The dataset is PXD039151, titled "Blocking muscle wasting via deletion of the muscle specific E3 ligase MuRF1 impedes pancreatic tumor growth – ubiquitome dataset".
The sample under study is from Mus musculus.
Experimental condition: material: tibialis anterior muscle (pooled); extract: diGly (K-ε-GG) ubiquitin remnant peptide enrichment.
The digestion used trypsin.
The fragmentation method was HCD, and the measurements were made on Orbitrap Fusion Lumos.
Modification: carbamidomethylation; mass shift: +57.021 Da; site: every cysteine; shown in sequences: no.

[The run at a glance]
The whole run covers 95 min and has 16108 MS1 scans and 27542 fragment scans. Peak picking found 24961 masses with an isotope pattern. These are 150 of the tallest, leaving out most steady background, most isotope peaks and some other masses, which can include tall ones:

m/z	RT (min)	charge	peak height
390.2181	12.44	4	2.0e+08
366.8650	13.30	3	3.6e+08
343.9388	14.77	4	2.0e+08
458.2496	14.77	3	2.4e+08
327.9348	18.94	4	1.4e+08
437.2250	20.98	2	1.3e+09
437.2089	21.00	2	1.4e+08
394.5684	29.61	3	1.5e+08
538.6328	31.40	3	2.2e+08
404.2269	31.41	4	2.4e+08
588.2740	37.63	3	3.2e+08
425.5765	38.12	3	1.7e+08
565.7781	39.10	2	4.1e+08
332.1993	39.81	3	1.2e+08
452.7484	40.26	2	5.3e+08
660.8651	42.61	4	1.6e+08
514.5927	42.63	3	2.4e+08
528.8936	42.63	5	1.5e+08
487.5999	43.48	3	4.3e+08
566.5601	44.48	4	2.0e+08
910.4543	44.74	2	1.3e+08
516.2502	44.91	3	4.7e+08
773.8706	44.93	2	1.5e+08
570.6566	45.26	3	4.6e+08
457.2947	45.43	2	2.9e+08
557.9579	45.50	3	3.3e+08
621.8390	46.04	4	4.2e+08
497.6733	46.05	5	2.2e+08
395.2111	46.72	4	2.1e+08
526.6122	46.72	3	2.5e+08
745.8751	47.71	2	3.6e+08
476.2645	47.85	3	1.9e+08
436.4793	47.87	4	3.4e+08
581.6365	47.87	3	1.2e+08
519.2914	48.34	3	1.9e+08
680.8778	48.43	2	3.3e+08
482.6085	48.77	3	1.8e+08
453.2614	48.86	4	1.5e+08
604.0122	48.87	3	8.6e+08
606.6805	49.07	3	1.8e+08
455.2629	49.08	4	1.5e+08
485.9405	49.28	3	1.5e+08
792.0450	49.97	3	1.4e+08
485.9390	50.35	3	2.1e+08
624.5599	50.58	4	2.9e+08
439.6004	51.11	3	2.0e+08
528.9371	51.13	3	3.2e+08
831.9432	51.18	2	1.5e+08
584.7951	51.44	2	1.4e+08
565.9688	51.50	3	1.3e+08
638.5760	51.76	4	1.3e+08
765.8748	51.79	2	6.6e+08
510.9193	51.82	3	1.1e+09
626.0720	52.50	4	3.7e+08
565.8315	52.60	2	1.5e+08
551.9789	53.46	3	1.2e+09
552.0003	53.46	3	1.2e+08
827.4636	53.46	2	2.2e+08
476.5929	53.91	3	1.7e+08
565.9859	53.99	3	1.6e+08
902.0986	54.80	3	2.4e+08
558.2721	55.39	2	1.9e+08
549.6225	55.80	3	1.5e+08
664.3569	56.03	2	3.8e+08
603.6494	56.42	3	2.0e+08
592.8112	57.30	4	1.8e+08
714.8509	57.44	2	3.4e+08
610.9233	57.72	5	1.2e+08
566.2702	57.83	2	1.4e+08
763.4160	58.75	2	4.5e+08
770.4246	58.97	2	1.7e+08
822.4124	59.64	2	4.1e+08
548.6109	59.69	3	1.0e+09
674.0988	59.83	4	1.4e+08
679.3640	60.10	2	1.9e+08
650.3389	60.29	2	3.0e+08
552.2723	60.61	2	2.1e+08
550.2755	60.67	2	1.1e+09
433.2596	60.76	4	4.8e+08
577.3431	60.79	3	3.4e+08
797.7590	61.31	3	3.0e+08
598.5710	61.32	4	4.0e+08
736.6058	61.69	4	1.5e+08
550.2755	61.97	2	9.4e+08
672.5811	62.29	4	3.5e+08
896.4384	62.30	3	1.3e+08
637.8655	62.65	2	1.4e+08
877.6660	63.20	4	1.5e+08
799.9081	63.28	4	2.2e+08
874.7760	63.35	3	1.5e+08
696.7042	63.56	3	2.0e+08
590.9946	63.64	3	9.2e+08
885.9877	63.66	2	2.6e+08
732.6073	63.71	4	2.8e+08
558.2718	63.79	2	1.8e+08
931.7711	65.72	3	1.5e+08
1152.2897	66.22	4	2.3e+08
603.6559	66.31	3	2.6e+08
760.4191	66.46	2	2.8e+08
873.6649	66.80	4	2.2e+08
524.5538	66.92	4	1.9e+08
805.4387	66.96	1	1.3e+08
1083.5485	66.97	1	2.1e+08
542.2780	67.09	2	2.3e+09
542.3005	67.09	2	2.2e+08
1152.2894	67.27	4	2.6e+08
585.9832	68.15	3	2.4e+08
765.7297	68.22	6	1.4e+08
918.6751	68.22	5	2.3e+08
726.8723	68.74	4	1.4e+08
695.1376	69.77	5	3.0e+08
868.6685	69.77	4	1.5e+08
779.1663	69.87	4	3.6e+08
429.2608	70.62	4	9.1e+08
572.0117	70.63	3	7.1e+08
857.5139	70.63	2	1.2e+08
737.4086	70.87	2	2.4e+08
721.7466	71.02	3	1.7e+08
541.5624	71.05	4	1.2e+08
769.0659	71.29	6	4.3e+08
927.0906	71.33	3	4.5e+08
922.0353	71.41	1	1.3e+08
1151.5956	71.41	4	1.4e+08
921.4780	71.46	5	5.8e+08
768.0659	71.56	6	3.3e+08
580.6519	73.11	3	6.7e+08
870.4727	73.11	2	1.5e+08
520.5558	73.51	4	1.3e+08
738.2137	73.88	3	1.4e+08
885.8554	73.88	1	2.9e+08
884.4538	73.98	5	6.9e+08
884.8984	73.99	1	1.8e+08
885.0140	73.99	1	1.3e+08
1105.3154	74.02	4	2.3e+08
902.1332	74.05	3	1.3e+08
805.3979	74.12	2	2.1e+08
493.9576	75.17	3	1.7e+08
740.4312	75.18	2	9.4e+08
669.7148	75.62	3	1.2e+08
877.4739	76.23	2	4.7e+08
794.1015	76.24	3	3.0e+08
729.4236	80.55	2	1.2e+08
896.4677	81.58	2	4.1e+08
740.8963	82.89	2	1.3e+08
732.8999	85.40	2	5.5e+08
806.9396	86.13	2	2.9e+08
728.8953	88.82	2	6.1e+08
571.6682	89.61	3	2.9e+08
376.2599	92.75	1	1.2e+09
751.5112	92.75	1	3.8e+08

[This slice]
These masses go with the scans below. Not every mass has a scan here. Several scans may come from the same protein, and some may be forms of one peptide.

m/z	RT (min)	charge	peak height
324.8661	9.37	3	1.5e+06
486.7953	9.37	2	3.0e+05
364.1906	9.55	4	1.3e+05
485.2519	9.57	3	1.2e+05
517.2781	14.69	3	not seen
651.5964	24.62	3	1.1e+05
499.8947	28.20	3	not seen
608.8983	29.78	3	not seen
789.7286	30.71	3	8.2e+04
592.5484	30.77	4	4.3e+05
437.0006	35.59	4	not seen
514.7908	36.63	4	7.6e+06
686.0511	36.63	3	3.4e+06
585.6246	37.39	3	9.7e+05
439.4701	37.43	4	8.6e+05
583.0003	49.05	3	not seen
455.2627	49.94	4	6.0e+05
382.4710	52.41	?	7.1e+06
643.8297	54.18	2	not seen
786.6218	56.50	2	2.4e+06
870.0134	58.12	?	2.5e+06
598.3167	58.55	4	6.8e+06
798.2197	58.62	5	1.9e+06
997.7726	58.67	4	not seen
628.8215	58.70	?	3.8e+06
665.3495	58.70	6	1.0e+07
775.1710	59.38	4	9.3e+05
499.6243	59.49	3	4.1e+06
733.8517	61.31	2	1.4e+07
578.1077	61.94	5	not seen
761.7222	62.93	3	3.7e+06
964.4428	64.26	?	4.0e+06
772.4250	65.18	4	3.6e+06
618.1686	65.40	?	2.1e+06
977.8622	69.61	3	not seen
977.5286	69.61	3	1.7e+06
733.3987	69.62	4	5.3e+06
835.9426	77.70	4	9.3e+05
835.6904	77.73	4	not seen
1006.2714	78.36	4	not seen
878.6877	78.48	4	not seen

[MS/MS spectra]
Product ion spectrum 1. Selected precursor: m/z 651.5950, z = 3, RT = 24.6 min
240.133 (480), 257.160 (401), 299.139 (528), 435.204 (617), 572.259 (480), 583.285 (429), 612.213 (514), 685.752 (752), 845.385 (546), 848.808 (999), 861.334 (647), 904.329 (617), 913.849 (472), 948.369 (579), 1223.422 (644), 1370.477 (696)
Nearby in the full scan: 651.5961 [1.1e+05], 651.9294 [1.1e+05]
Ranking:
1. KQYYFDCSCEHCQK (confidence 99%)
From: Histone-lysine N-methyltransferase Smyd1 (Smyd1, P97443)
Explained peaks: y12(2+) (848.808), y10(2+) (685.752), y10 (1370.477), y6 (861.334), y9 (1223.422), y3 (435.204), y13-17(2+) (904.329), y7 (948.369), b6 (845.385), y9(2+) (612.213), b2-17 (240.133), y4 (572.259), b4 (583.285), b2 (257.160)

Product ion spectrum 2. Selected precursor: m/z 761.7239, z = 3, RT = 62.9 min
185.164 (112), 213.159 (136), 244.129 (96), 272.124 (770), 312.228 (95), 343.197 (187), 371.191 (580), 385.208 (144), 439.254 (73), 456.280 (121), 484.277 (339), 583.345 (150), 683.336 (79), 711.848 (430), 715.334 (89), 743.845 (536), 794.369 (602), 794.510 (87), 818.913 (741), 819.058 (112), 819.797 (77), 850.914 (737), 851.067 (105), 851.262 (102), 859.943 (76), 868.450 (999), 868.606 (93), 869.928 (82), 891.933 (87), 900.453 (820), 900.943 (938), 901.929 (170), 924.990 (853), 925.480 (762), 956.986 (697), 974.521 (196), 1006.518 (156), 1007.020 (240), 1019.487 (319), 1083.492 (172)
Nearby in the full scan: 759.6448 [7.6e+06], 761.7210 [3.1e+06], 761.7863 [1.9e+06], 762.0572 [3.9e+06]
Ranking:
1. GDVVIVLTGW[Trp->Kynurenin]RP[Oxidation]GSGFTNTMR (confidence 25%)
2. GDVVIVLTGW[Trp->Kynurenin]RPGSGFTNTM[Oxidation]R (confidence 10%)
From: Pyruvate kinase PKM (Pkm, P52480), if the peptide is right
Explained peaks (first sequence): y16(2+) (900.453), b3 (272.124), y15(2+) (850.914), y17(2+) (956.986), y14(2+) (794.369), b4 (371.191), y13(2+) (743.845), b5 (484.277), y18(2+) M+1 (1007.020), a4 (343.197), y10 (1083.492), y18(2+) (1006.518), b6 (583.345), internal VI (213.159), a5 (456.280), internal VI-28 (185.164), a3 (244.129), internal VVI (312.228), y12(2+) (715.334), y16-17(2+) (891.933)

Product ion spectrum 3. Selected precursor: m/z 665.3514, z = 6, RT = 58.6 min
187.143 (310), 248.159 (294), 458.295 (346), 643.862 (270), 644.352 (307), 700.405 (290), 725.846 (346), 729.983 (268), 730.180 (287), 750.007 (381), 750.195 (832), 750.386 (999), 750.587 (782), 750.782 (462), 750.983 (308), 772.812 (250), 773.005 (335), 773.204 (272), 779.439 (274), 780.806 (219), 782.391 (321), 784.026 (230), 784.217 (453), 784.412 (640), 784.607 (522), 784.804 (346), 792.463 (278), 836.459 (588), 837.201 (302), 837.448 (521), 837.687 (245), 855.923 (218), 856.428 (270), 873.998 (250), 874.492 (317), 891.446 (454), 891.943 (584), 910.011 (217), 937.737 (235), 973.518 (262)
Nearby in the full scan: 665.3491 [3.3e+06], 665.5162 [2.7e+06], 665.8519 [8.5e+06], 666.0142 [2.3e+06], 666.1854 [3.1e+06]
Ranking:
1. AGLTNWHAGHIEVGHGMICKAYAILLVTHGPSHPITK (confidence 90%)
From: Histone-lysine N-methyltransferase Smyd1 (Smyd1, P97443)
Explained peaks: y8 (836.459), y4 (458.295), y16(2+) M+1 (874.492), y2 (248.159), y13(2+) (700.405), y15(2+) (792.463), y7 (779.439), y12(2+) (643.862), y9 (973.518), y16(2+) (873.998)

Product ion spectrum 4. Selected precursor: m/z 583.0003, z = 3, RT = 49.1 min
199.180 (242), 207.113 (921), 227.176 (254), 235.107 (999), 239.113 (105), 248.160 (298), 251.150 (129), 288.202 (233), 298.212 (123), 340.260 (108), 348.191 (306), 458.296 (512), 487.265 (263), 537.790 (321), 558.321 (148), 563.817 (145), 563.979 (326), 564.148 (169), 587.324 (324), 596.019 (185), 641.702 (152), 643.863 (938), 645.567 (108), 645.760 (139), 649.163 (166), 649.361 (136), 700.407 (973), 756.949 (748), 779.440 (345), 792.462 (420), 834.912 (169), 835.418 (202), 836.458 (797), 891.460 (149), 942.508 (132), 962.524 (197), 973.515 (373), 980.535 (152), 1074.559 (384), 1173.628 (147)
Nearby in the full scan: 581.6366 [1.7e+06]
Relative to scan 3, this peptide measures about 2240.09 Da lighter. The peaks in common include scan 3's y2, y4, y7, y8, y9, y12(2+), y13(2+) and y15(2+).
Ranking:
1. YAILLVTHGPSHPITK (confidence 99%)
From: Histone-lysine N-methyltransferase Smyd1 (Smyd1, P97443)
Explained peaks: b2 (235.107), y13(2+) (700.407), y12(2+) (643.863), a2 (207.113), y8 (836.458), y14(2+) (756.949), y4 (458.296), y15(2+) (792.462), y10 (1074.559), y9 (973.515), y7 (779.440), y11(2+) (587.324), y10(2+) (537.790), b3 (348.191), y2 (248.160), y9(2+) (487.265), internal IL (227.176), internal IL-28 (199.180), y11 (1173.628), internal AIL (298.212), internal ILL (340.260), internal TH (239.113)

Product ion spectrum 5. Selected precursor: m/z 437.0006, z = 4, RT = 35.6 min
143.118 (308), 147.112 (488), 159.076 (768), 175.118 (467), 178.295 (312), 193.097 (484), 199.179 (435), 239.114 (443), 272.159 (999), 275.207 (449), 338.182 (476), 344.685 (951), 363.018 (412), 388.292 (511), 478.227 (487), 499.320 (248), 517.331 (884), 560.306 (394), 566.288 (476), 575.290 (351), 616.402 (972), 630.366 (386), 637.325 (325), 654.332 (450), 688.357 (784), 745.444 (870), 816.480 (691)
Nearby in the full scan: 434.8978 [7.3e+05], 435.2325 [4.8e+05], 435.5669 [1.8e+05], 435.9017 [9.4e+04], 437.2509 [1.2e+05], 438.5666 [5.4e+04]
Ranking:
1. TGLIK[GG]GSGTAEVELKK (confidence 99%)
From: Pyruvate kinase PKM (Pkm, P52480)
Explained peaks: b3 (272.159), y5 (616.402), y4 (517.331), y6 (745.444), b2 (159.076), y7 (816.480), y3 (388.292), y1 (147.112), y2 (275.207), y4-18 (499.320)

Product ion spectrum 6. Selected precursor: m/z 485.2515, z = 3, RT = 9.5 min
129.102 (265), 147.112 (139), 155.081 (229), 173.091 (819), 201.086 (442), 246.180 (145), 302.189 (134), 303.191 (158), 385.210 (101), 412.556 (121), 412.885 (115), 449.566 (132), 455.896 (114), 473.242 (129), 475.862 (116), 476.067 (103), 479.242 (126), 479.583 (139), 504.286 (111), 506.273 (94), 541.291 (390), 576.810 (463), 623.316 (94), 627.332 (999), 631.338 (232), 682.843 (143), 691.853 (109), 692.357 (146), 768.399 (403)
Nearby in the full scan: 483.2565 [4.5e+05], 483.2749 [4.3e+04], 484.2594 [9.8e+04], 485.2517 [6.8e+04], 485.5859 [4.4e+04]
Ranking:
1. AETAAK[GG]HGEAQVK (confidence 99%)
From: Phosphoglycerate mutase 1 (Pgam1, Q9DBJ1)
Explained peaks: y11(2+) (627.332), a2 (173.091), y10(2+) (576.810), b2 (201.086), y7 (768.399), y9(2+) (541.291), y1-18 (129.102), y6 (631.338), y12(2+) M+1 (692.357), y2 (246.180), y12-18(2+) (682.843), y1 (147.112), prec-18(3+) (479.242), y12(2+) (691.853)

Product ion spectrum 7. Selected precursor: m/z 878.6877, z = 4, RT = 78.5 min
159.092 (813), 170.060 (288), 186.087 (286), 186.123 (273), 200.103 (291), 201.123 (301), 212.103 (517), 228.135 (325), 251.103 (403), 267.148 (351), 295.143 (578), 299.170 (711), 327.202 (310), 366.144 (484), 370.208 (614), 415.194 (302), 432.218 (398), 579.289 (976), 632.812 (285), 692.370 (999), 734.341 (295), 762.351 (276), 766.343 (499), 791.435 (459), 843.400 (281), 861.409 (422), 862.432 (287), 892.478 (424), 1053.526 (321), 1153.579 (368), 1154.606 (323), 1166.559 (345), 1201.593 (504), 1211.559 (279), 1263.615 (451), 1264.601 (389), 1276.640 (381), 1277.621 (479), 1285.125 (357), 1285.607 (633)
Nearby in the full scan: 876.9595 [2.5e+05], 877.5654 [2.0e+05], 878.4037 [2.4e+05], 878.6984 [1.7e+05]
Ranking:
1. GLQAVGVGIFPN[Deamidated]LGLVNHDCWPNCTVIFNNGK (confidence 60%)
2. GLQAVGVGIFPNLGLVN[Deamidated]HDCWPNCTVIFNNGK (confidence 20%)
From: a variant or close relative of Histone-lysine N-methyltransferase Smyd1 (Smyd1, P97443), if the peptide is right
Explained peaks (first sequence): y6 (692.370), y5 (579.289), imm(W) (159.092), b3 (299.170), y22(2+) (1285.607), b4 (370.208), internal PN (212.103), y7 (791.435), y11 (1263.615), y8 (892.478), y4 (432.218), y10 (1166.559), internal AVG (228.135), b12 (1154.606), internal LVN (327.202), y4-17 (415.194), internal TV (201.123), internal QA (200.103), y2-18 (186.123)

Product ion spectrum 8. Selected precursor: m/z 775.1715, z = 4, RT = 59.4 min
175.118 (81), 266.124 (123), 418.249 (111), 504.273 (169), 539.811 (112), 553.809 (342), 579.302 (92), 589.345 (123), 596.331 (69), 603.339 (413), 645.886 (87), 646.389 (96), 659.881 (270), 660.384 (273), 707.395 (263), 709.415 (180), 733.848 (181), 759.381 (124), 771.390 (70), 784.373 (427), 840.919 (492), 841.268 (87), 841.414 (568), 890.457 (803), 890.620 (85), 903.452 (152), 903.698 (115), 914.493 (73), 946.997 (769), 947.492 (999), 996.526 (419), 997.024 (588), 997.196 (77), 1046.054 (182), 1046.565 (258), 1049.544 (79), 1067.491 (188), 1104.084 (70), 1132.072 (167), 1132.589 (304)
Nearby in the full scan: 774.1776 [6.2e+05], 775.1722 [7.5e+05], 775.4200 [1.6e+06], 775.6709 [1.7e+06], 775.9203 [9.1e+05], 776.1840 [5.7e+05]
Ranking:
1. ARGFFKKGDVVIVLTGWRPGSGFTNTMR (confidence 90%)
From: Pyruvate kinase PKM (Pkm, P52480)
Explained peaks: y17(2+) M+1 (947.492), y16(2+) (890.457), y17(2+) (946.997), y18(2+) M+1 (997.024), y15(2+) M+1 (841.414), y15(2+) (840.919), y14(2+) (784.373), y18(2+) (996.526), b11(2+) (603.339), b10(2+) (553.809), b12(2+) M+1 (660.384), b12(2+) (659.881), b6 (707.395), y19(2+) M+1 (1046.565), y10 (1067.491), y19(2+) (1046.054), y13(2+) (733.848), b13(2+) (709.415), b9(2+) (504.273), y21(2+) (1132.072), b7(2+) (418.249), b5 (579.302), y1 (175.118)

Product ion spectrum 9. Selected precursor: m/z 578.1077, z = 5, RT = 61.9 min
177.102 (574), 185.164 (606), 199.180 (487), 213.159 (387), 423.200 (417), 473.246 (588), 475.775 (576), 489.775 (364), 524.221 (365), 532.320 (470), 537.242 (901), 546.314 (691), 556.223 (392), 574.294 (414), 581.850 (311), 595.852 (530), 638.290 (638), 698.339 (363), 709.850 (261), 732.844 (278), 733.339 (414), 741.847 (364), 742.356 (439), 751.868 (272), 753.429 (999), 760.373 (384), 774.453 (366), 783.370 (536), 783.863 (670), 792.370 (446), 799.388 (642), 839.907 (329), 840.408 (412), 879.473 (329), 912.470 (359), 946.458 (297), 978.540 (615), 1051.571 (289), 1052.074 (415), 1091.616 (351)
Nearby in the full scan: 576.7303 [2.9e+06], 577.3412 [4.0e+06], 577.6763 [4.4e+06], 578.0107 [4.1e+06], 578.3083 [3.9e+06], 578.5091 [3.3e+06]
Ranking:
1. GFFKKGDVVIVLTGWRPGSGFTNTM[Oxidation]R (confidence 90%)
From: Pyruvate kinase PKM (Pkm, P52480)
Explained peaks: y4 (537.242), b10(2+) (546.314), y14-17(2+) (783.863), y5 (638.290), b9 (978.540), internal VI-28 (185.164), y4-64 (473.246), a2 (177.102), y14-18(2+) (783.370), b11(2+) (595.852), y14(2+) (792.370), y13(2+) M+1 (742.356), y3 (423.200), b20(2+) M+1 (1052.074), y5-64 (574.294), y13-17(2+) (733.339), y15-17(2+) (840.408), internal VI (213.159), y14-64(2+) (760.373), b9(2+) (489.775), y13(2+) (741.847), b10 (1091.616), y15-18(2+) (839.907), b8 (879.473), b20(2+) (1051.571), y13-18(2+) (732.844), y13-64(2+) (709.850)

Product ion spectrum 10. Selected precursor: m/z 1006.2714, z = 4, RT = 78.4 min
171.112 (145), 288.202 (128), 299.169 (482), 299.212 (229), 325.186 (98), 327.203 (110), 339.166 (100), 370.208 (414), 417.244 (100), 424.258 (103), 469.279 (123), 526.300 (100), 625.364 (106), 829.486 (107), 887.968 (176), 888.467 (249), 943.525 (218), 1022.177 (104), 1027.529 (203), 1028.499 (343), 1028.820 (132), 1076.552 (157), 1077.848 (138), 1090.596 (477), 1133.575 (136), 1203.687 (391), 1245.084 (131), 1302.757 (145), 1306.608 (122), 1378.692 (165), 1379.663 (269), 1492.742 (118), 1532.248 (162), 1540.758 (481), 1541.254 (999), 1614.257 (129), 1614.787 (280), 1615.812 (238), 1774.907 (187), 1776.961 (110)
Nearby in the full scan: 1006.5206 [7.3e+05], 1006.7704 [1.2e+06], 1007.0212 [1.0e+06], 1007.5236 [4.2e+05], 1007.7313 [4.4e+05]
Ranking:
1. GLQAVGVGIFPNLGLVNHDCWPNCTVIFNNGKIELR (confidence 90%)
From: a variant or close relative of Histone-lysine N-methyltransferase Smyd1 (Smyd1, P97443)
Explained peaks: y26(2+) M+1 (1541.254), b3 (299.169), y26(2+) (1540.758), y9 (1090.596), b4 (370.208), y10 (1203.687), y15(2+) M+1 (888.467), y8 (943.525), y26(3+) (1027.529), y15 (1774.907), y15(2+) (887.968), y23(2+) (1378.692), y26-17(2+) (1532.248), y27(3+) (1076.552), b2 (171.112), y11 (1302.757), y2 (288.202), b5 (469.279), internal LVN (327.203), y7 (829.486), b7 (625.364), y3 (417.244), b6 (526.300), internal PNL (325.186)

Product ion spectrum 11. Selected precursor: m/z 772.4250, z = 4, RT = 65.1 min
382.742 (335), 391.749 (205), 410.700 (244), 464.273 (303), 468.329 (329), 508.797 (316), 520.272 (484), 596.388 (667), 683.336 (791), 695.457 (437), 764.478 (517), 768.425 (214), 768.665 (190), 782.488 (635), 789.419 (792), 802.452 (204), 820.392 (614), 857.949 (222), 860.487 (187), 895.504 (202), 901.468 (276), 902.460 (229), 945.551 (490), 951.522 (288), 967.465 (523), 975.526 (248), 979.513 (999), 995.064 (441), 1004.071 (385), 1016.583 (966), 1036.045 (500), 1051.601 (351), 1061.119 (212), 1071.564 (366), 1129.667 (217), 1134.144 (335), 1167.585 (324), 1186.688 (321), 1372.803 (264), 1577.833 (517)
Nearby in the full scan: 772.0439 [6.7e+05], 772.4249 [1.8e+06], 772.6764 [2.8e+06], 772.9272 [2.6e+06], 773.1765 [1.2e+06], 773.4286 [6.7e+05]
Ranking:
1. RVLVQVSYAIGVSHPLSISIFHYGTSQK (confidence 99%)
From: S-adenosylmethionine synthase isoform type-2 (Mat2a, Q3THS6)
Explained peaks: y18(2+) (979.513), b9 (1016.583), y14(2+) (789.419), y6 (683.336), b5 (596.388), b7 (782.488), y7 (820.392), y8 (967.465), y14 (1577.833), b7-18 (764.478), y19(2+) (1036.045), b8 (945.551), y5 (520.272), b19-18(2+) (995.064), b6 (695.457), b19(2+) (1004.071), y20(2+) (1071.564), b20-18(2+) (1051.601), b21(2+) (1134.144), b7-18(2+) (382.742), b4 (468.329), y10 (1167.585), b11 (1186.688), b9(2+) (508.797), b8-18(2+) (464.273), y16(2+) (901.468), b13 (1372.803), y7(2+) (410.700), y15(2+) (857.949), b10 (1129.667), b7(2+) (391.749), b17-17(2+) (895.504), b16(2+) (860.487)

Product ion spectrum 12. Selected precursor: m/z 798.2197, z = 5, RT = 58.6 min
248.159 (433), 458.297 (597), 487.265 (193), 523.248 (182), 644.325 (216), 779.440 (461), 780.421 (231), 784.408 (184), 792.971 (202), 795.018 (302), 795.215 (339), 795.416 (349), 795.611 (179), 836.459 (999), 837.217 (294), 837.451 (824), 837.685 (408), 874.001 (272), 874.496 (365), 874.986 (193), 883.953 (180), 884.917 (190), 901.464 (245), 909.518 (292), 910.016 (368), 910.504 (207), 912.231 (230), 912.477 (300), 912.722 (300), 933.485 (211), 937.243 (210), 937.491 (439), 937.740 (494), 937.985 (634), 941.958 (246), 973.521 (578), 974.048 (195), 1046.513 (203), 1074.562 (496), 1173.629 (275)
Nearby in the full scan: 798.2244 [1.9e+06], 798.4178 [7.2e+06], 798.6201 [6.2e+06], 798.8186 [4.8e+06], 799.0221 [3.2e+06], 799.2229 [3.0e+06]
The same neutral mass as scan 3, at another charge and at about the same time. Shared peaks include that scan's y2, y4, y7, y8, y9 and y16(2+).
Ranking:
1. AGLTNWHAGHIEVGHGMICKAYAILLVTHGPSHPITK (confidence 90%)
From: Histone-lysine N-methyltransferase Smyd1 (Smyd1, P97443)
Explained peaks: y8 (836.459), y4 (458.297), y9 (973.521), y10 (1074.562), y7 (779.440), y2 (248.159), y17(2+) M+1 (910.016), y16(2+) M+1 (874.496), y17(2+) (909.518), y11 (1173.629), y16(2+) (874.001), b12(2+) (644.325), y9(2+) (487.265), b17(2+) (884.917), b10(2+) (523.248)

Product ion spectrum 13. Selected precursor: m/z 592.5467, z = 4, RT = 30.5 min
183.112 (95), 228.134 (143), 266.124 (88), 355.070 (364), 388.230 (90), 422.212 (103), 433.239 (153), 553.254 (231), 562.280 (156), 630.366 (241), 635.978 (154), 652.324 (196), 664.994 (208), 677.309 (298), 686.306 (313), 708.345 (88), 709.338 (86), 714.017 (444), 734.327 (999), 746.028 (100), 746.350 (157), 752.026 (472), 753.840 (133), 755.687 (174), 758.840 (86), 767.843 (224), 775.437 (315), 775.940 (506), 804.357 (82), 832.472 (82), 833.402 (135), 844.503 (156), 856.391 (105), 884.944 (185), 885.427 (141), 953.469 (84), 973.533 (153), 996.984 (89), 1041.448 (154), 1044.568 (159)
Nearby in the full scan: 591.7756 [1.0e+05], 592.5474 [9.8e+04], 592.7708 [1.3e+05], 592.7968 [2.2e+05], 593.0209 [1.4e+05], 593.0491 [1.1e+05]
Ranking:
1. LNFSHGTHEYHAETIK[GG]NVR (confidence 99%)
From: Pyruvate kinase PKM (Pkm, P52480)
Explained peaks: y18(3+) (752.026), y17(3+) (714.017), y4 (630.366), y16(3+) (664.994), y14(2+) (884.944), y8 (1044.568), y6 (844.503), y15(3+) (635.978), y7 (973.533), b2 (228.134), y3 (388.230), y16(2+) (996.984), y15(2+) (953.469), b14-17(2+) (804.357)
Probable second peptide in the scan: HQGVM[Oxidation]VGMGQKDSYVGDEAQSK/4 at m/z 592.52, with b2 (266.124), b4 (422.212), y4 (433.239), y5 (562.280), y6 (677.309), y7 (734.327), y8 (833.402)

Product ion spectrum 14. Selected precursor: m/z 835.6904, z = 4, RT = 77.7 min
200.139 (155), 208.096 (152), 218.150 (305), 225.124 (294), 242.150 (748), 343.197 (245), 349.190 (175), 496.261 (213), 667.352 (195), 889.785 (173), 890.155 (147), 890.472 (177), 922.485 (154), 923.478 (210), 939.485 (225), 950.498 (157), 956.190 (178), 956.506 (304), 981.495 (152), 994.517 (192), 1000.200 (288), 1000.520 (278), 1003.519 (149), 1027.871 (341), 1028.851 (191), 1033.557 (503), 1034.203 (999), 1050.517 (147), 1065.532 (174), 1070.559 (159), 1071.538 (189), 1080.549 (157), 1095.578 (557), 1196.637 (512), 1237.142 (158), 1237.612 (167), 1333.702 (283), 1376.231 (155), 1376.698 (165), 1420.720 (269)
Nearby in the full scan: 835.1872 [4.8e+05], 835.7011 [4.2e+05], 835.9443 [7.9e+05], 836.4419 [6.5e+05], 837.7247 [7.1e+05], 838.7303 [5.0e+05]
Ranking:
1. LQTMTVQFNRPFLMVISHTGVQTTLFMAK (confidence 90%)
From: Serine protease inhibitor A3M (Serpina3m, Q03734)
Explained peaks: b2 (242.150), y10 (1095.578), y11 (1196.637), y27(3+) (1033.557), y2 (218.150), b2-17 (225.124), y12 (1333.702), y13 (1420.720), b3 (343.197), y8 (939.485), y4 (496.261), y12(2+) (667.352), y25(3+) (956.190), y3 (349.190), y2-18 (200.139), y24(3+) (922.485), y18-18(2+) (1003.519)

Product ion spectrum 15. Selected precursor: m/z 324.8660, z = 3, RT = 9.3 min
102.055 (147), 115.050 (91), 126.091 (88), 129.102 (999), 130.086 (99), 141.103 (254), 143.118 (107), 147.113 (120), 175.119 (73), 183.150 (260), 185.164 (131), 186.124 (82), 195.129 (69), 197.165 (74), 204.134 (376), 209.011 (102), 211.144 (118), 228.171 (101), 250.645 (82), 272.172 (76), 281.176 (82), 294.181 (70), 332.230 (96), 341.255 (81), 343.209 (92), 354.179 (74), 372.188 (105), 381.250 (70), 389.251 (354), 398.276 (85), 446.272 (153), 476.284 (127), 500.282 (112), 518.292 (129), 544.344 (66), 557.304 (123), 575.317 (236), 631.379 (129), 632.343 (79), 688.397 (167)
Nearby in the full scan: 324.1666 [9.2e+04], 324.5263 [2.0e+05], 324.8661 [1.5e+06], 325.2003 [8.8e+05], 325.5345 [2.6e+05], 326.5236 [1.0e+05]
Ranking:
1. KVLGEK[GG]GK (confidence 99%)
From: Pyruvate kinase PKM (Pkm, P52480)
Explained peaks: y1-18 (129.102), y2 (204.134), y4 (575.317), y3 (446.272), imm(E) (102.055), y4-18 (557.304), y1 (147.113), b2-17 (211.144), b2 (228.171), y1-17 (130.086), b4 (398.276), y2-18 (186.124), b3 (341.255), y5 (632.343), b4-17 (381.250)

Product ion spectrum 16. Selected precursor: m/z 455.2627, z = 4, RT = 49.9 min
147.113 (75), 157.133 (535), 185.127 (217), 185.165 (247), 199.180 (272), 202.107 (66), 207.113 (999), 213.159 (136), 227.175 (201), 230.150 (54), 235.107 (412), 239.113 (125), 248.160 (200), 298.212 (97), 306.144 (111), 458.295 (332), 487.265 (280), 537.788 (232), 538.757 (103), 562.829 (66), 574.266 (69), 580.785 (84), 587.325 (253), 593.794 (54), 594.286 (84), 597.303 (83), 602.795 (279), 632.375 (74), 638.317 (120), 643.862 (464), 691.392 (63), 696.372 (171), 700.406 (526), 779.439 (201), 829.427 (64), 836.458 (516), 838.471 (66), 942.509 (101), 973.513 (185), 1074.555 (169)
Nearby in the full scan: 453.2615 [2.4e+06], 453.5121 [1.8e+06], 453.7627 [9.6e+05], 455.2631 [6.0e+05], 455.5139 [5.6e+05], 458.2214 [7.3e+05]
Compared with scan 4, this peptide measures about 71.04 Da heavier. Recurring here: that scan's y8, y9, y9(2+), y10, y10(2+), y11(2+), y12(2+) and y13(2+). Shifted by that mass: that scan's b2 to 306.144 (b3 here).
Ranking:
1. AYAILLVTHGPSHPITK (confidence 99%)
From: Histone-lysine N-methyltransferase Smyd1 (Smyd1, P97443)
Explained peaks: a2 (207.113), internal AI-28 (157.133), y13(2+) (700.406), y8 (836.458), y12(2+) (643.862), b2 (235.107), y4 (458.295), y9(2+) (487.265), internal IL-28 (199.180), y11(2+) (587.325), internal LV-28 (185.165), y10(2+) (537.788), internal AI (185.127), internal IL (227.175), y7 (779.439), y2 (248.160), y9 (973.513), y10 (1074.555), internal LV (213.159), internal TH (239.113), b3 (306.144), internal AIL (298.212), y1 (147.113), y13-18(2+) (691.392), y2-18 (230.150)

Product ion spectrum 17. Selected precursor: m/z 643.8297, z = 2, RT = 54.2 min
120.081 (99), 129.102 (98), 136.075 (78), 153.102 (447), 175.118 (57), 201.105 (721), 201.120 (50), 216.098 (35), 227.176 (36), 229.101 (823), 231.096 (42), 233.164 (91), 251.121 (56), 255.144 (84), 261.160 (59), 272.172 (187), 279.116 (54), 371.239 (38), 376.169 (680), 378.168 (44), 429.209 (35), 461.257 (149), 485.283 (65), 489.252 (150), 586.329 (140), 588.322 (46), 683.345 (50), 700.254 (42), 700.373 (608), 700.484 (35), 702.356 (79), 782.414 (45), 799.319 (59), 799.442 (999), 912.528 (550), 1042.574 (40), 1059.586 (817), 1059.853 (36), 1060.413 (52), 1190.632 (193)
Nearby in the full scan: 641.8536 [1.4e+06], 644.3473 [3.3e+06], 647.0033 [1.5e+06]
Ranking: no peptide assigned

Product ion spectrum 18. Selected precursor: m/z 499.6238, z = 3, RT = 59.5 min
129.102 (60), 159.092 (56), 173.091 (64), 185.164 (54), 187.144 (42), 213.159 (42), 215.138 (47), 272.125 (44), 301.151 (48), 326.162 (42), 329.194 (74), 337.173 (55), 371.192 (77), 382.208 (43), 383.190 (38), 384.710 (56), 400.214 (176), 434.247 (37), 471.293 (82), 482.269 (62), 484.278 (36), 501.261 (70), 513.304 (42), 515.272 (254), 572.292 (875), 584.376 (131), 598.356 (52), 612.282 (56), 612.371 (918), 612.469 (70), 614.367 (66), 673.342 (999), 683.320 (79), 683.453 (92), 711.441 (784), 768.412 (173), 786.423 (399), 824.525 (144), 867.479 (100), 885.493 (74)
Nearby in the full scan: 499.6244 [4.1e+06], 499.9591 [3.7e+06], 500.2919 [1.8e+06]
Ranking:
1. KGDVVIVLTGWRPG (confidence 99%)
From: Pyruvate kinase PKM (Pkm, P52480)
Explained peaks: y6 (673.342), b6 (612.371), y5 (572.292), b7 (711.441), y7 (786.423), y4 (515.272), b4 (400.214), y7-18 (768.412), b8 (824.525), a6 (584.376), y8-18 (867.479), internal GDVV (371.192), y8 (885.493), y3 (329.194), y2 (173.091), imm(W) (159.092), y7-18(2+) (384.710), y6(2+) (337.173), internal VI-28 (185.164), b3 (301.151), internal LT (215.138), internal GDV (272.125), b4-18 (382.208), internal VI (213.159), internal LT-28 (187.144), b4-17 (383.190), y8-18(2+) (434.247)

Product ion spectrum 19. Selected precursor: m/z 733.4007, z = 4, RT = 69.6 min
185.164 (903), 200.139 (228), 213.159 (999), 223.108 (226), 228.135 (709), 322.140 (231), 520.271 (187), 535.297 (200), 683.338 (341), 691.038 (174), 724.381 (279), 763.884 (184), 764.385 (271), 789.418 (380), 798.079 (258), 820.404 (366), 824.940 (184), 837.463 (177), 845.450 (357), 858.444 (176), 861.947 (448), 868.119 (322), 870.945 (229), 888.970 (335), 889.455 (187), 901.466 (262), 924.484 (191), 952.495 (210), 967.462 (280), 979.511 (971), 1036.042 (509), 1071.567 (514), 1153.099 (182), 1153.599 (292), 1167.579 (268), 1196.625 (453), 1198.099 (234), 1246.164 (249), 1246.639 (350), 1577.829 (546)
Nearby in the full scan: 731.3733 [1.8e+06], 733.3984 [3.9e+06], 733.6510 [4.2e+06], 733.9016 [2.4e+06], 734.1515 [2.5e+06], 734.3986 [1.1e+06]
Against scan 11, this peptide measures about 156.10 Da lighter. Recurring here: that scan's y8, y10, y14, y14(2+), y16(2+), y18(2+), y19(2+) and y20(2+).
Ranking:
1. VLVQVSYAIGVSHPLSISIFHYGTSQK (confidence 99%)
From: S-adenosylmethionine synthase isoform type-2 (Mat2a, Q3THS6)
Explained peaks: b2 (213.159), y18(2+) (979.511), a2 (185.164), internal VQ (228.135), y14 (1577.829), y20(2+) (1071.567), y19(2+) (1036.042), y22(2+) (1196.625), y14(2+) (789.418), y7 (820.404), y6 (683.338), y21(2+) M+1 (1153.599), y8 (967.462), y10 (1167.579), y16(2+) (901.466), y22(3+) (798.079), y23(2+) (1246.164), internal SYA (322.140), internal VQ-28 (200.139), y5 (520.271), y21(2+) (1153.099), y19(3+) (691.038)
Probable second peptide in the scan: LGQHVPTLHPTSEELTIAGMTFTTFDLGGHVQAR/5 at m/z 733.17, with b5 (535.297), y7 (724.381), y8 (837.463), y9 (952.495)

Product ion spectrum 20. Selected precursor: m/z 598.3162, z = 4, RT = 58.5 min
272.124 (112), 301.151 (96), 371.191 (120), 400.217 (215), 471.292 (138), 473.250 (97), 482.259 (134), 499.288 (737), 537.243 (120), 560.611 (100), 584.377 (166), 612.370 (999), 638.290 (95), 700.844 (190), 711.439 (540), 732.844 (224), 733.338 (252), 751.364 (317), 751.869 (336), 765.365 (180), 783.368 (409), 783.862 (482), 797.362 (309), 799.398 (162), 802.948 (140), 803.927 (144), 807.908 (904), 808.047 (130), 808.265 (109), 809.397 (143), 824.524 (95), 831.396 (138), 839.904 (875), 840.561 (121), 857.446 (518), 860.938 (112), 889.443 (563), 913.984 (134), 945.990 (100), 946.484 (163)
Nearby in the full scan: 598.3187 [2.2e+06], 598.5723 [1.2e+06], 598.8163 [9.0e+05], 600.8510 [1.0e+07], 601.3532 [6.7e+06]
Ranking: no reliable match

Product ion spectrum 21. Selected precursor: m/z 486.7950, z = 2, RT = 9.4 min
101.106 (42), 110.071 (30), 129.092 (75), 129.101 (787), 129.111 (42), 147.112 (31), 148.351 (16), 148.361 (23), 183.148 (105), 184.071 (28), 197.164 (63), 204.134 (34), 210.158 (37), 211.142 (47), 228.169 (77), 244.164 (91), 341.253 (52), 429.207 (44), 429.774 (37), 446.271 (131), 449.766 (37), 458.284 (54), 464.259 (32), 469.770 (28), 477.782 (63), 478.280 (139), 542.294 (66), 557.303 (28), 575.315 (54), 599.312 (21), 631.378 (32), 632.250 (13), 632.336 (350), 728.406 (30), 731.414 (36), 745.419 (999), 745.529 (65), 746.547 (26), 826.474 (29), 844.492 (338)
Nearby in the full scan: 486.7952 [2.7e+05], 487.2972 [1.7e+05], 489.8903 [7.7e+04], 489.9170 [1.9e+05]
The same neutral mass as scan 15, at another charge and at about the same time. The peaks in common include that scan's b2, b3, y1, y2, y3, y4 and y5.
Ranking:
1. KVLGEK[GG]GK (confidence 99%)
From: Pyruvate kinase PKM (Pkm, P52480)
Explained peaks: y6 (745.419), y1-18 (129.101), y5 (632.336), y7 (844.492), prec-17(2+) (478.280), y3 (446.271), b2 (228.169), internal LGEK[GG] (542.294), prec-18(2+) (477.782), y4 (575.315), b3 (341.253), b2-17 (211.142), internal GEK[GG] (429.207), a1 (101.106), b2-18 (210.158), y2 (204.134), y1 (147.112), b7 (826.474), y4-18 (557.303)

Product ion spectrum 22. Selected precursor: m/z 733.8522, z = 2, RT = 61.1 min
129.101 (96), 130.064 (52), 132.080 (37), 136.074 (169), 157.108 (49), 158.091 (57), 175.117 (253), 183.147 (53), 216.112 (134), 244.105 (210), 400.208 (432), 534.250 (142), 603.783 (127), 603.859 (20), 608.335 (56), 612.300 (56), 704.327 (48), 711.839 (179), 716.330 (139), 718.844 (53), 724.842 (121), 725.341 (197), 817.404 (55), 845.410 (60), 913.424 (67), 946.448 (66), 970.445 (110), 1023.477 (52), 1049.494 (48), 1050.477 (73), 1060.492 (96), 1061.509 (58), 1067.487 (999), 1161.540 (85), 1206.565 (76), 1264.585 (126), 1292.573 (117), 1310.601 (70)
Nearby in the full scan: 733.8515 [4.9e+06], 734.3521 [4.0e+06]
Ranking:
1. GWRPGSGFTNTMR (confidence 99%)
From: Pyruvate kinase PKM (Pkm, P52480)
Explained peaks: y10 (1067.487), b3 (400.208), y1 (175.117), b2 (244.105), prec-17(2+) (725.341), y10(2+) (534.250), a2 (216.112), y11-17(2+) (603.783), a12 (1264.585), prec-18(2+) (724.842), b12 (1292.573), y9 (970.445), b10 (1060.492), b11 (1161.540), y11-17 (1206.565), y10-17 (1050.477), y8 (913.424), b9 (946.448), b8 (845.410), y1-17 (158.091), y11(2+) (612.300), a8 (817.404), y1-18 (157.108), y10-18 (1049.494)

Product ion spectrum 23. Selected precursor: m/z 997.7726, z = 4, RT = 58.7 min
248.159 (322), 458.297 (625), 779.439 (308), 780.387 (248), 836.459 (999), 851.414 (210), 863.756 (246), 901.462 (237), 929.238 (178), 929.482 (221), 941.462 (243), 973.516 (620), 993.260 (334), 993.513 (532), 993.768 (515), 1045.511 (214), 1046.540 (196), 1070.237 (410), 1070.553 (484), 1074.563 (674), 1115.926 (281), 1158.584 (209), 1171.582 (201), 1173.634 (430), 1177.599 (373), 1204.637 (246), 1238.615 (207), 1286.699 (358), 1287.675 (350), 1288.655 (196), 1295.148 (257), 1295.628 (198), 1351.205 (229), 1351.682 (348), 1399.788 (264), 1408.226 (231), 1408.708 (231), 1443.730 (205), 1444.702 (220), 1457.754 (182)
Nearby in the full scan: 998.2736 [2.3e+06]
Ranking:
1. AGLTNWHAGHIEVGHGMICKAYAILLVTHGPSHPITK via the M+1 peak (confidence 90%)
From: Histone-lysine N-methyltransferase Smyd1 (Smyd1, P97443)
Explained peaks: y8 (836.459), y10 (1074.563), y4 (458.297), y9 (973.516), prec-17(4+) M+1 (993.513), prec-17(4+) M+2 (993.768), y11 (1173.634), y32(3+) (1177.599), y12 (1286.699), prec-17(4+) (993.260), y2 (248.159), y7 (779.439), y13 (1399.788), b7 (780.387), b18(2+) (941.462), b10 (1045.511), b8 (851.414), b11 (1158.584), b14 (1443.730)

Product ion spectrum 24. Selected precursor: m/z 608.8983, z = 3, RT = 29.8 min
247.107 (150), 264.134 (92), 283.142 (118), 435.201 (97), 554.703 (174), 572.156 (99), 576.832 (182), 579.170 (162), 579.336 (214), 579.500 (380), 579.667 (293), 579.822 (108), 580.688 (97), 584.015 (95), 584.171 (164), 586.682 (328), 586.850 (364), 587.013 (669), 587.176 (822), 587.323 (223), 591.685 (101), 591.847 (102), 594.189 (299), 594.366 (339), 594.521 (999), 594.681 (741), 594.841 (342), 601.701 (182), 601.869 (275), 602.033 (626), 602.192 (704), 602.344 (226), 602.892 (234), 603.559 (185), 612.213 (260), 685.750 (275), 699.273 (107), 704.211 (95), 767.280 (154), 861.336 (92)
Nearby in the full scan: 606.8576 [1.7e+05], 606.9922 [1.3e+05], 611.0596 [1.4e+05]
Compared with scan 1, this peptide measures about 128.09 Da lighter. Shared peaks include scan 1's y3, y6, y9(2+) and y10(2+).
Ranking:
1. QYYFDCSCEHCQK (confidence 90%)
From: Histone-lysine N-methyltransferase Smyd1 (Smyd1, P97443)
Explained peaks: y10(2+) (685.750), y9(2+) (612.213), prec-18(3+) (602.892), y8(2+) (554.703), y11(2+) (767.280), b5-18 (699.273), y3 (435.201), a2 (264.134), y6 (861.336)

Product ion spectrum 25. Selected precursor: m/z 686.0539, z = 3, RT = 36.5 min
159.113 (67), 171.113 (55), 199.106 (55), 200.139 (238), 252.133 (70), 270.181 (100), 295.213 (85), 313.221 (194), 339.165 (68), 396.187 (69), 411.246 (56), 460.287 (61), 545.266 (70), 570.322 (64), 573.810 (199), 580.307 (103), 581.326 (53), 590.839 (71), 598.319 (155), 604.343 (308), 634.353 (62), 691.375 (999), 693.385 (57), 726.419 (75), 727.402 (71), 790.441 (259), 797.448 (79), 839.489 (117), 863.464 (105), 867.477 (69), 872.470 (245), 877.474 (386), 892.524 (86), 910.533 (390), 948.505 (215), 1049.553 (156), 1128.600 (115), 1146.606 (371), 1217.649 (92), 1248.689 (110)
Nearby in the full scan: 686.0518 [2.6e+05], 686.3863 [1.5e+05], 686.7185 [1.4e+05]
Ranking:
1. AKIPGTGTLAPTASVSGSK[GG]AK (confidence 99%)
From: Reticulon-2 (Rtn2, O70622)
Explained peaks: y6 (691.375), b10 (910.533), y8 (877.474), y11 (1146.606), y5 (604.343), y7 (790.441), y18(2+) (872.470), b2 (200.139), y9 (948.505), y11(2+) (573.810), b3 (313.221), y10 (1049.553), b9 (839.489), y11-18 (1128.600), b14-18 (1248.689), y18-18(2+) (863.464), y12 (1217.649), b10-18 (892.524), b3-18 (295.213), b8 (726.419), y3 (460.287), b9-18(2+) (411.246), internal PT-28 (171.113), internal PT (199.106), b13-18(2+) (581.326)

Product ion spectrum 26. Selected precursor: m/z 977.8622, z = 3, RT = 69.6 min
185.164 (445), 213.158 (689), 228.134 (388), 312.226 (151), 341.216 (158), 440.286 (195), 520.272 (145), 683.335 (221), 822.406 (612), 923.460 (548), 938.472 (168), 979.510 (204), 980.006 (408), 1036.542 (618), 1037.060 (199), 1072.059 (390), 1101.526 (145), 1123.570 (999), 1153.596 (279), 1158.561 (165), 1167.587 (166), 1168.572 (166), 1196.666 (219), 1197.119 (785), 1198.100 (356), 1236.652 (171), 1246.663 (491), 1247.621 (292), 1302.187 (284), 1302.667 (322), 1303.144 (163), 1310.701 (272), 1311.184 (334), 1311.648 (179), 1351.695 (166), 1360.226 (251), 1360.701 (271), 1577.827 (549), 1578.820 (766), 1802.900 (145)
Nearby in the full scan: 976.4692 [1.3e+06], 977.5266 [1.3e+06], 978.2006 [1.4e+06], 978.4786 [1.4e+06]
Ranking: no confident match

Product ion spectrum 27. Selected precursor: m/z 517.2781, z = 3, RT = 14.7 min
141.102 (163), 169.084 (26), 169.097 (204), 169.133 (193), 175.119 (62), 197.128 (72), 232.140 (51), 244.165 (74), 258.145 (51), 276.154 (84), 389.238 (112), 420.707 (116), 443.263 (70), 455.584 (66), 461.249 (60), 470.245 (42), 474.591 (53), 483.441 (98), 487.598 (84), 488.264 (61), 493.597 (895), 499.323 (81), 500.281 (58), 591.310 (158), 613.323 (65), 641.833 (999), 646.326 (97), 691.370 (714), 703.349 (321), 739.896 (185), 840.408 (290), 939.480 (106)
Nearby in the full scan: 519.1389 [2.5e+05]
Ranking:
1. APVTK[GG]VHGGAGSAQR (confidence 99%)
From: PDZ and LIM domain protein 3 (Pdlim3, A0A1B0GSX6)
Explained peaks: y12(2+) (641.833), y14(3+) (493.597), y13(2+) (691.370), y8 (703.349), y9 (840.408), b2 (169.097), internal PV-28 (169.133), y14(2+) (739.896), a2 (141.102), y11(2+) (591.310), y9(2+) (420.707), y10 (939.480), y7 (646.326), internal PV (197.128), internal VTK[GG] (443.263), y1 (175.119), y4 (461.249), y10(2+) (470.245)

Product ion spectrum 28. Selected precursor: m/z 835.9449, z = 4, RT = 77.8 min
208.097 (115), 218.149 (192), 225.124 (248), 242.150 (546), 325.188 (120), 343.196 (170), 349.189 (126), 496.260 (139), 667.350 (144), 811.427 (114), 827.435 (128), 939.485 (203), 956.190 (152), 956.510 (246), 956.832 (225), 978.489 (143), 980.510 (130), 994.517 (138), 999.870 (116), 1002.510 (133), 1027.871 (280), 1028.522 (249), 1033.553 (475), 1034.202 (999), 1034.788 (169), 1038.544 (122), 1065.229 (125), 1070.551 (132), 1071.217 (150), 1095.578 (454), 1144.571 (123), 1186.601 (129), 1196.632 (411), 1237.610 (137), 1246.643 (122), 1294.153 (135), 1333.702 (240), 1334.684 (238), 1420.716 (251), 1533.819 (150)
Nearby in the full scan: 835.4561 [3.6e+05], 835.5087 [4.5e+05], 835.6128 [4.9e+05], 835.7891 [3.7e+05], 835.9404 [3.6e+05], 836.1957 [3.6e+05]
Ranking:
1. LQTMTVQFNRPFLMVISHTGVQTTLFMAK via the M+1 peak (confidence 95%)
From: Serine protease inhibitor A3M (Serpina3m, Q03734)
Explained peaks: b2 (242.150), y27(3+) (1033.553), y10 (1095.578), y11 (1196.632), y13 (1420.716), b2-17 (225.124), y12 (1333.702), y8 (939.485), y2 (218.149), b3 (343.196), y25(3+) (956.190), y14 (1533.819), y12(2+) (667.350), y4 (496.260), y3 (349.189), b28(3+) (1065.229), b3-18 (325.188), y26(3+) (999.870), y7 (811.427)

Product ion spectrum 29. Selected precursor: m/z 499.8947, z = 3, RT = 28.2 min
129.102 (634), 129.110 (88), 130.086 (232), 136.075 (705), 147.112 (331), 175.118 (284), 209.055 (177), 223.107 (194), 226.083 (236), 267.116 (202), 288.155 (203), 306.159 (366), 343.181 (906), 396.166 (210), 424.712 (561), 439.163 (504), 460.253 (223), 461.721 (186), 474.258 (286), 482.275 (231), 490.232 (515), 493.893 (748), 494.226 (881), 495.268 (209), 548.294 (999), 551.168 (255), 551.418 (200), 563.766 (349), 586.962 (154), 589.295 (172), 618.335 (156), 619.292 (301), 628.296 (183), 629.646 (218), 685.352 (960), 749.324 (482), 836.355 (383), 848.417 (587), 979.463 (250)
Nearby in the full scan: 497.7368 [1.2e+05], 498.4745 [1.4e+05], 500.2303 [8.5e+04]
Ranking:
1. QNEFMYHK[GG]MR (confidence 99%)
From: Histone-lysine N-methyltransferase Smyd1 (Smyd1, P97443)
Explained peaks: y3 (548.294), y4 (685.352), y4(2+) (343.181), prec-18(3+) M+1 (494.226), prec-18(3+) (493.893), imm(Y) (136.075), y5 (848.417), y5(2+) (424.712), y6(2+) (490.232), y2 (306.159), y7(2+) (563.766), y1 (175.118), y6 (979.463), b2-17 (226.083)

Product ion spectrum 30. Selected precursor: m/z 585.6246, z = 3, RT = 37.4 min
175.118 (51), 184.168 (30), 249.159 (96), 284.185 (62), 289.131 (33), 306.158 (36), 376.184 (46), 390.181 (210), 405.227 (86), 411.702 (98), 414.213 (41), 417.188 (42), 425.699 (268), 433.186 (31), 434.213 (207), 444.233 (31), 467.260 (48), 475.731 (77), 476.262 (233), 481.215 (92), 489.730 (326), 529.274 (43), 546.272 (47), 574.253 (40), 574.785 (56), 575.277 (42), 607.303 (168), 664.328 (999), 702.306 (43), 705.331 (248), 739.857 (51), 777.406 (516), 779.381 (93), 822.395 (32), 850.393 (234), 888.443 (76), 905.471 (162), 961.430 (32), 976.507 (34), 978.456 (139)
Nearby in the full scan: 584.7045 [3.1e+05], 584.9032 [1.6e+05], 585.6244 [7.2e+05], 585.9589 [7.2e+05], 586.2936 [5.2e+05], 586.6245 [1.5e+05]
Ranking:
1. LYHHNNAQLGMAVMR (confidence 99%)
From: Histone-lysine N-methyltransferase Smyd1 (Smyd1, P97443)
Explained peaks: y6 (664.328), y7 (777.406), b8(2+) (489.730), b7(2+) (425.699), b7 (850.393), y4 (476.262), b6(2+) (390.181), y5 (607.303), y8 (905.471), b8 (978.456), a2 (249.159), b8-17(2+) (481.215), y3 (405.227), y8-17 (888.443), b10(2+) (574.785), y13(2+) (739.857), y1 (175.118), b9(2+) (546.272), b7-17(2+) (417.188), b3 (414.213), y2 (306.158), y9 (976.507), y2-17 (289.131), b8-17 (961.430), a7 (822.395)

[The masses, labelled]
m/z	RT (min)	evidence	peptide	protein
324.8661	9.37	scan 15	KVLGEK[GG]GK	Pkm
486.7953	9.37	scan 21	KVLGEK[GG]GK	Pkm
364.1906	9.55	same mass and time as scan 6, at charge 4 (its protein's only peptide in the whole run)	AETAAK[GG]HGEAQVK	Pgam1 (rests on one peptide)
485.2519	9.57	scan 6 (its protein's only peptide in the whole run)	AETAAK[GG]HGEAQVK	Pgam1 (rests on one peptide)
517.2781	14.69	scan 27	APVTK[GG]VHGGAGSAQR	Pdlim3
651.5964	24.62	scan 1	KQYYFDCSCEHCQK	Smyd1
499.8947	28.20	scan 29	QNEFMYHK[GG]MR	Smyd1
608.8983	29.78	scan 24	QYYFDCSCEHCQK	Smyd1
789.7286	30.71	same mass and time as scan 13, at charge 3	LNFSHGTHEYHAETIK[GG]NVR	Pkm
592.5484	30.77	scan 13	LNFSHGTHEYHAETIK[GG]NVR	Pkm
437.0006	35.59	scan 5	TGLIK[GG]GSGTAEVELKK	Pkm
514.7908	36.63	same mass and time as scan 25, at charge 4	AKIPGTGTLAPTASVSGSK[GG]AK	Rtn2
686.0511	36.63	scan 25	AKIPGTGTLAPTASVSGSK[GG]AK	Rtn2
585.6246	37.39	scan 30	LYHHNNAQLGMAVMR	Smyd1
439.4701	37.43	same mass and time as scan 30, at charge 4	LYHHNNAQLGMAVMR	Smyd1
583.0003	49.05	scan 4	YAILLVTHGPSHPITK	Smyd1
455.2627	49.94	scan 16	AYAILLVTHGPSHPITK	Smyd1
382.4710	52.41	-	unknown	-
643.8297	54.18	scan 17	unknown	-
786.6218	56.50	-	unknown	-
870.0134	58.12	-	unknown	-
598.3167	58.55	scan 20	unknown	-
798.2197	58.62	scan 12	AGLTNWHAGHIEVGHGMICKAYAILLVTHGPSHPITK	Smyd1
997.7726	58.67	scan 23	AGLTNWHAGHIEVGHGMICKAYAILLVTHGPSHPITK via the M+1 peak	Smyd1
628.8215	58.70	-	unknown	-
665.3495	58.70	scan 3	AGLTNWHAGHIEVGHGMICKAYAILLVTHGPSHPITK	Smyd1
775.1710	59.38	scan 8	ARGFFKKGDVVIVLTGWRPGSGFTNTMR	Pkm
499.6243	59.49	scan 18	KGDVVIVLTGWRPG	Pkm
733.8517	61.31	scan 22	GWRPGSGFTNTMR	Pkm
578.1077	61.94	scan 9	GFFKKGDVVIVLTGWRPGSGFTNTM[Oxidation]R	Pkm
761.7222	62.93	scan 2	GDVVIVLTGW[Trp->Kynurenin]RP[Oxidation]GSGFTNTMR (only a guess)	Pkm, if the peptide is right
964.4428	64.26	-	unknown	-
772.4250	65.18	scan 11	RVLVQVSYAIGVSHPLSISIFHYGTSQK	Mat2a
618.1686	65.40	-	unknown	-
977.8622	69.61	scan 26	unknown	-
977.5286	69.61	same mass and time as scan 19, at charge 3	VLVQVSYAIGVSHPLSISIFHYGTSQK	Mat2a
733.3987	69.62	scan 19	VLVQVSYAIGVSHPLSISIFHYGTSQK	Mat2a
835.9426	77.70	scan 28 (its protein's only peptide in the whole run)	LQTMTVQFNRPFLMVISHTGVQTTLFMAK via the M+1 peak	Serpina3m (rests on one peptide)
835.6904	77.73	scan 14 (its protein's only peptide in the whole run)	LQTMTVQFNRPFLMVISHTGVQTTLFMAK	Serpina3m (rests on one peptide)
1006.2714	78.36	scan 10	GLQAVGVGIFPNLGLVNHDCWPNCTVIFNNGKIELR	a variant or close relative of Smyd1
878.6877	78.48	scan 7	GLQAVGVGIFPN[Deamidated]LGLVNHDCWPNCTVIFNNGK (uncertain)	a variant or close relative of Smyd1, if the peptide is right

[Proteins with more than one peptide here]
- Scans 1, 3, 4, 10, 12, 16, 23, 24, 29 and 30: 8 peptides of Histone-lysine N-methyltransferase Smyd1 (Smyd1, P97443) or of its close relatives. Scan 7 may belong here too.
- Scans 5, 8, 9, 13, 15, 18, 21 and 22: 7 peptides of Pyruvate kinase PKM (Pkm, P52480). These scans cover residues 74-92, 121-136, 256-263 and 499-526 of its 531 residues. Scan 2 may belong here too.
- Scans 11 and 19: 2 peptides of S-adenosylmethionine synthase isoform type-2 (Mat2a, Q3THS6). These scans cover residues 313-340 of its 395 residues.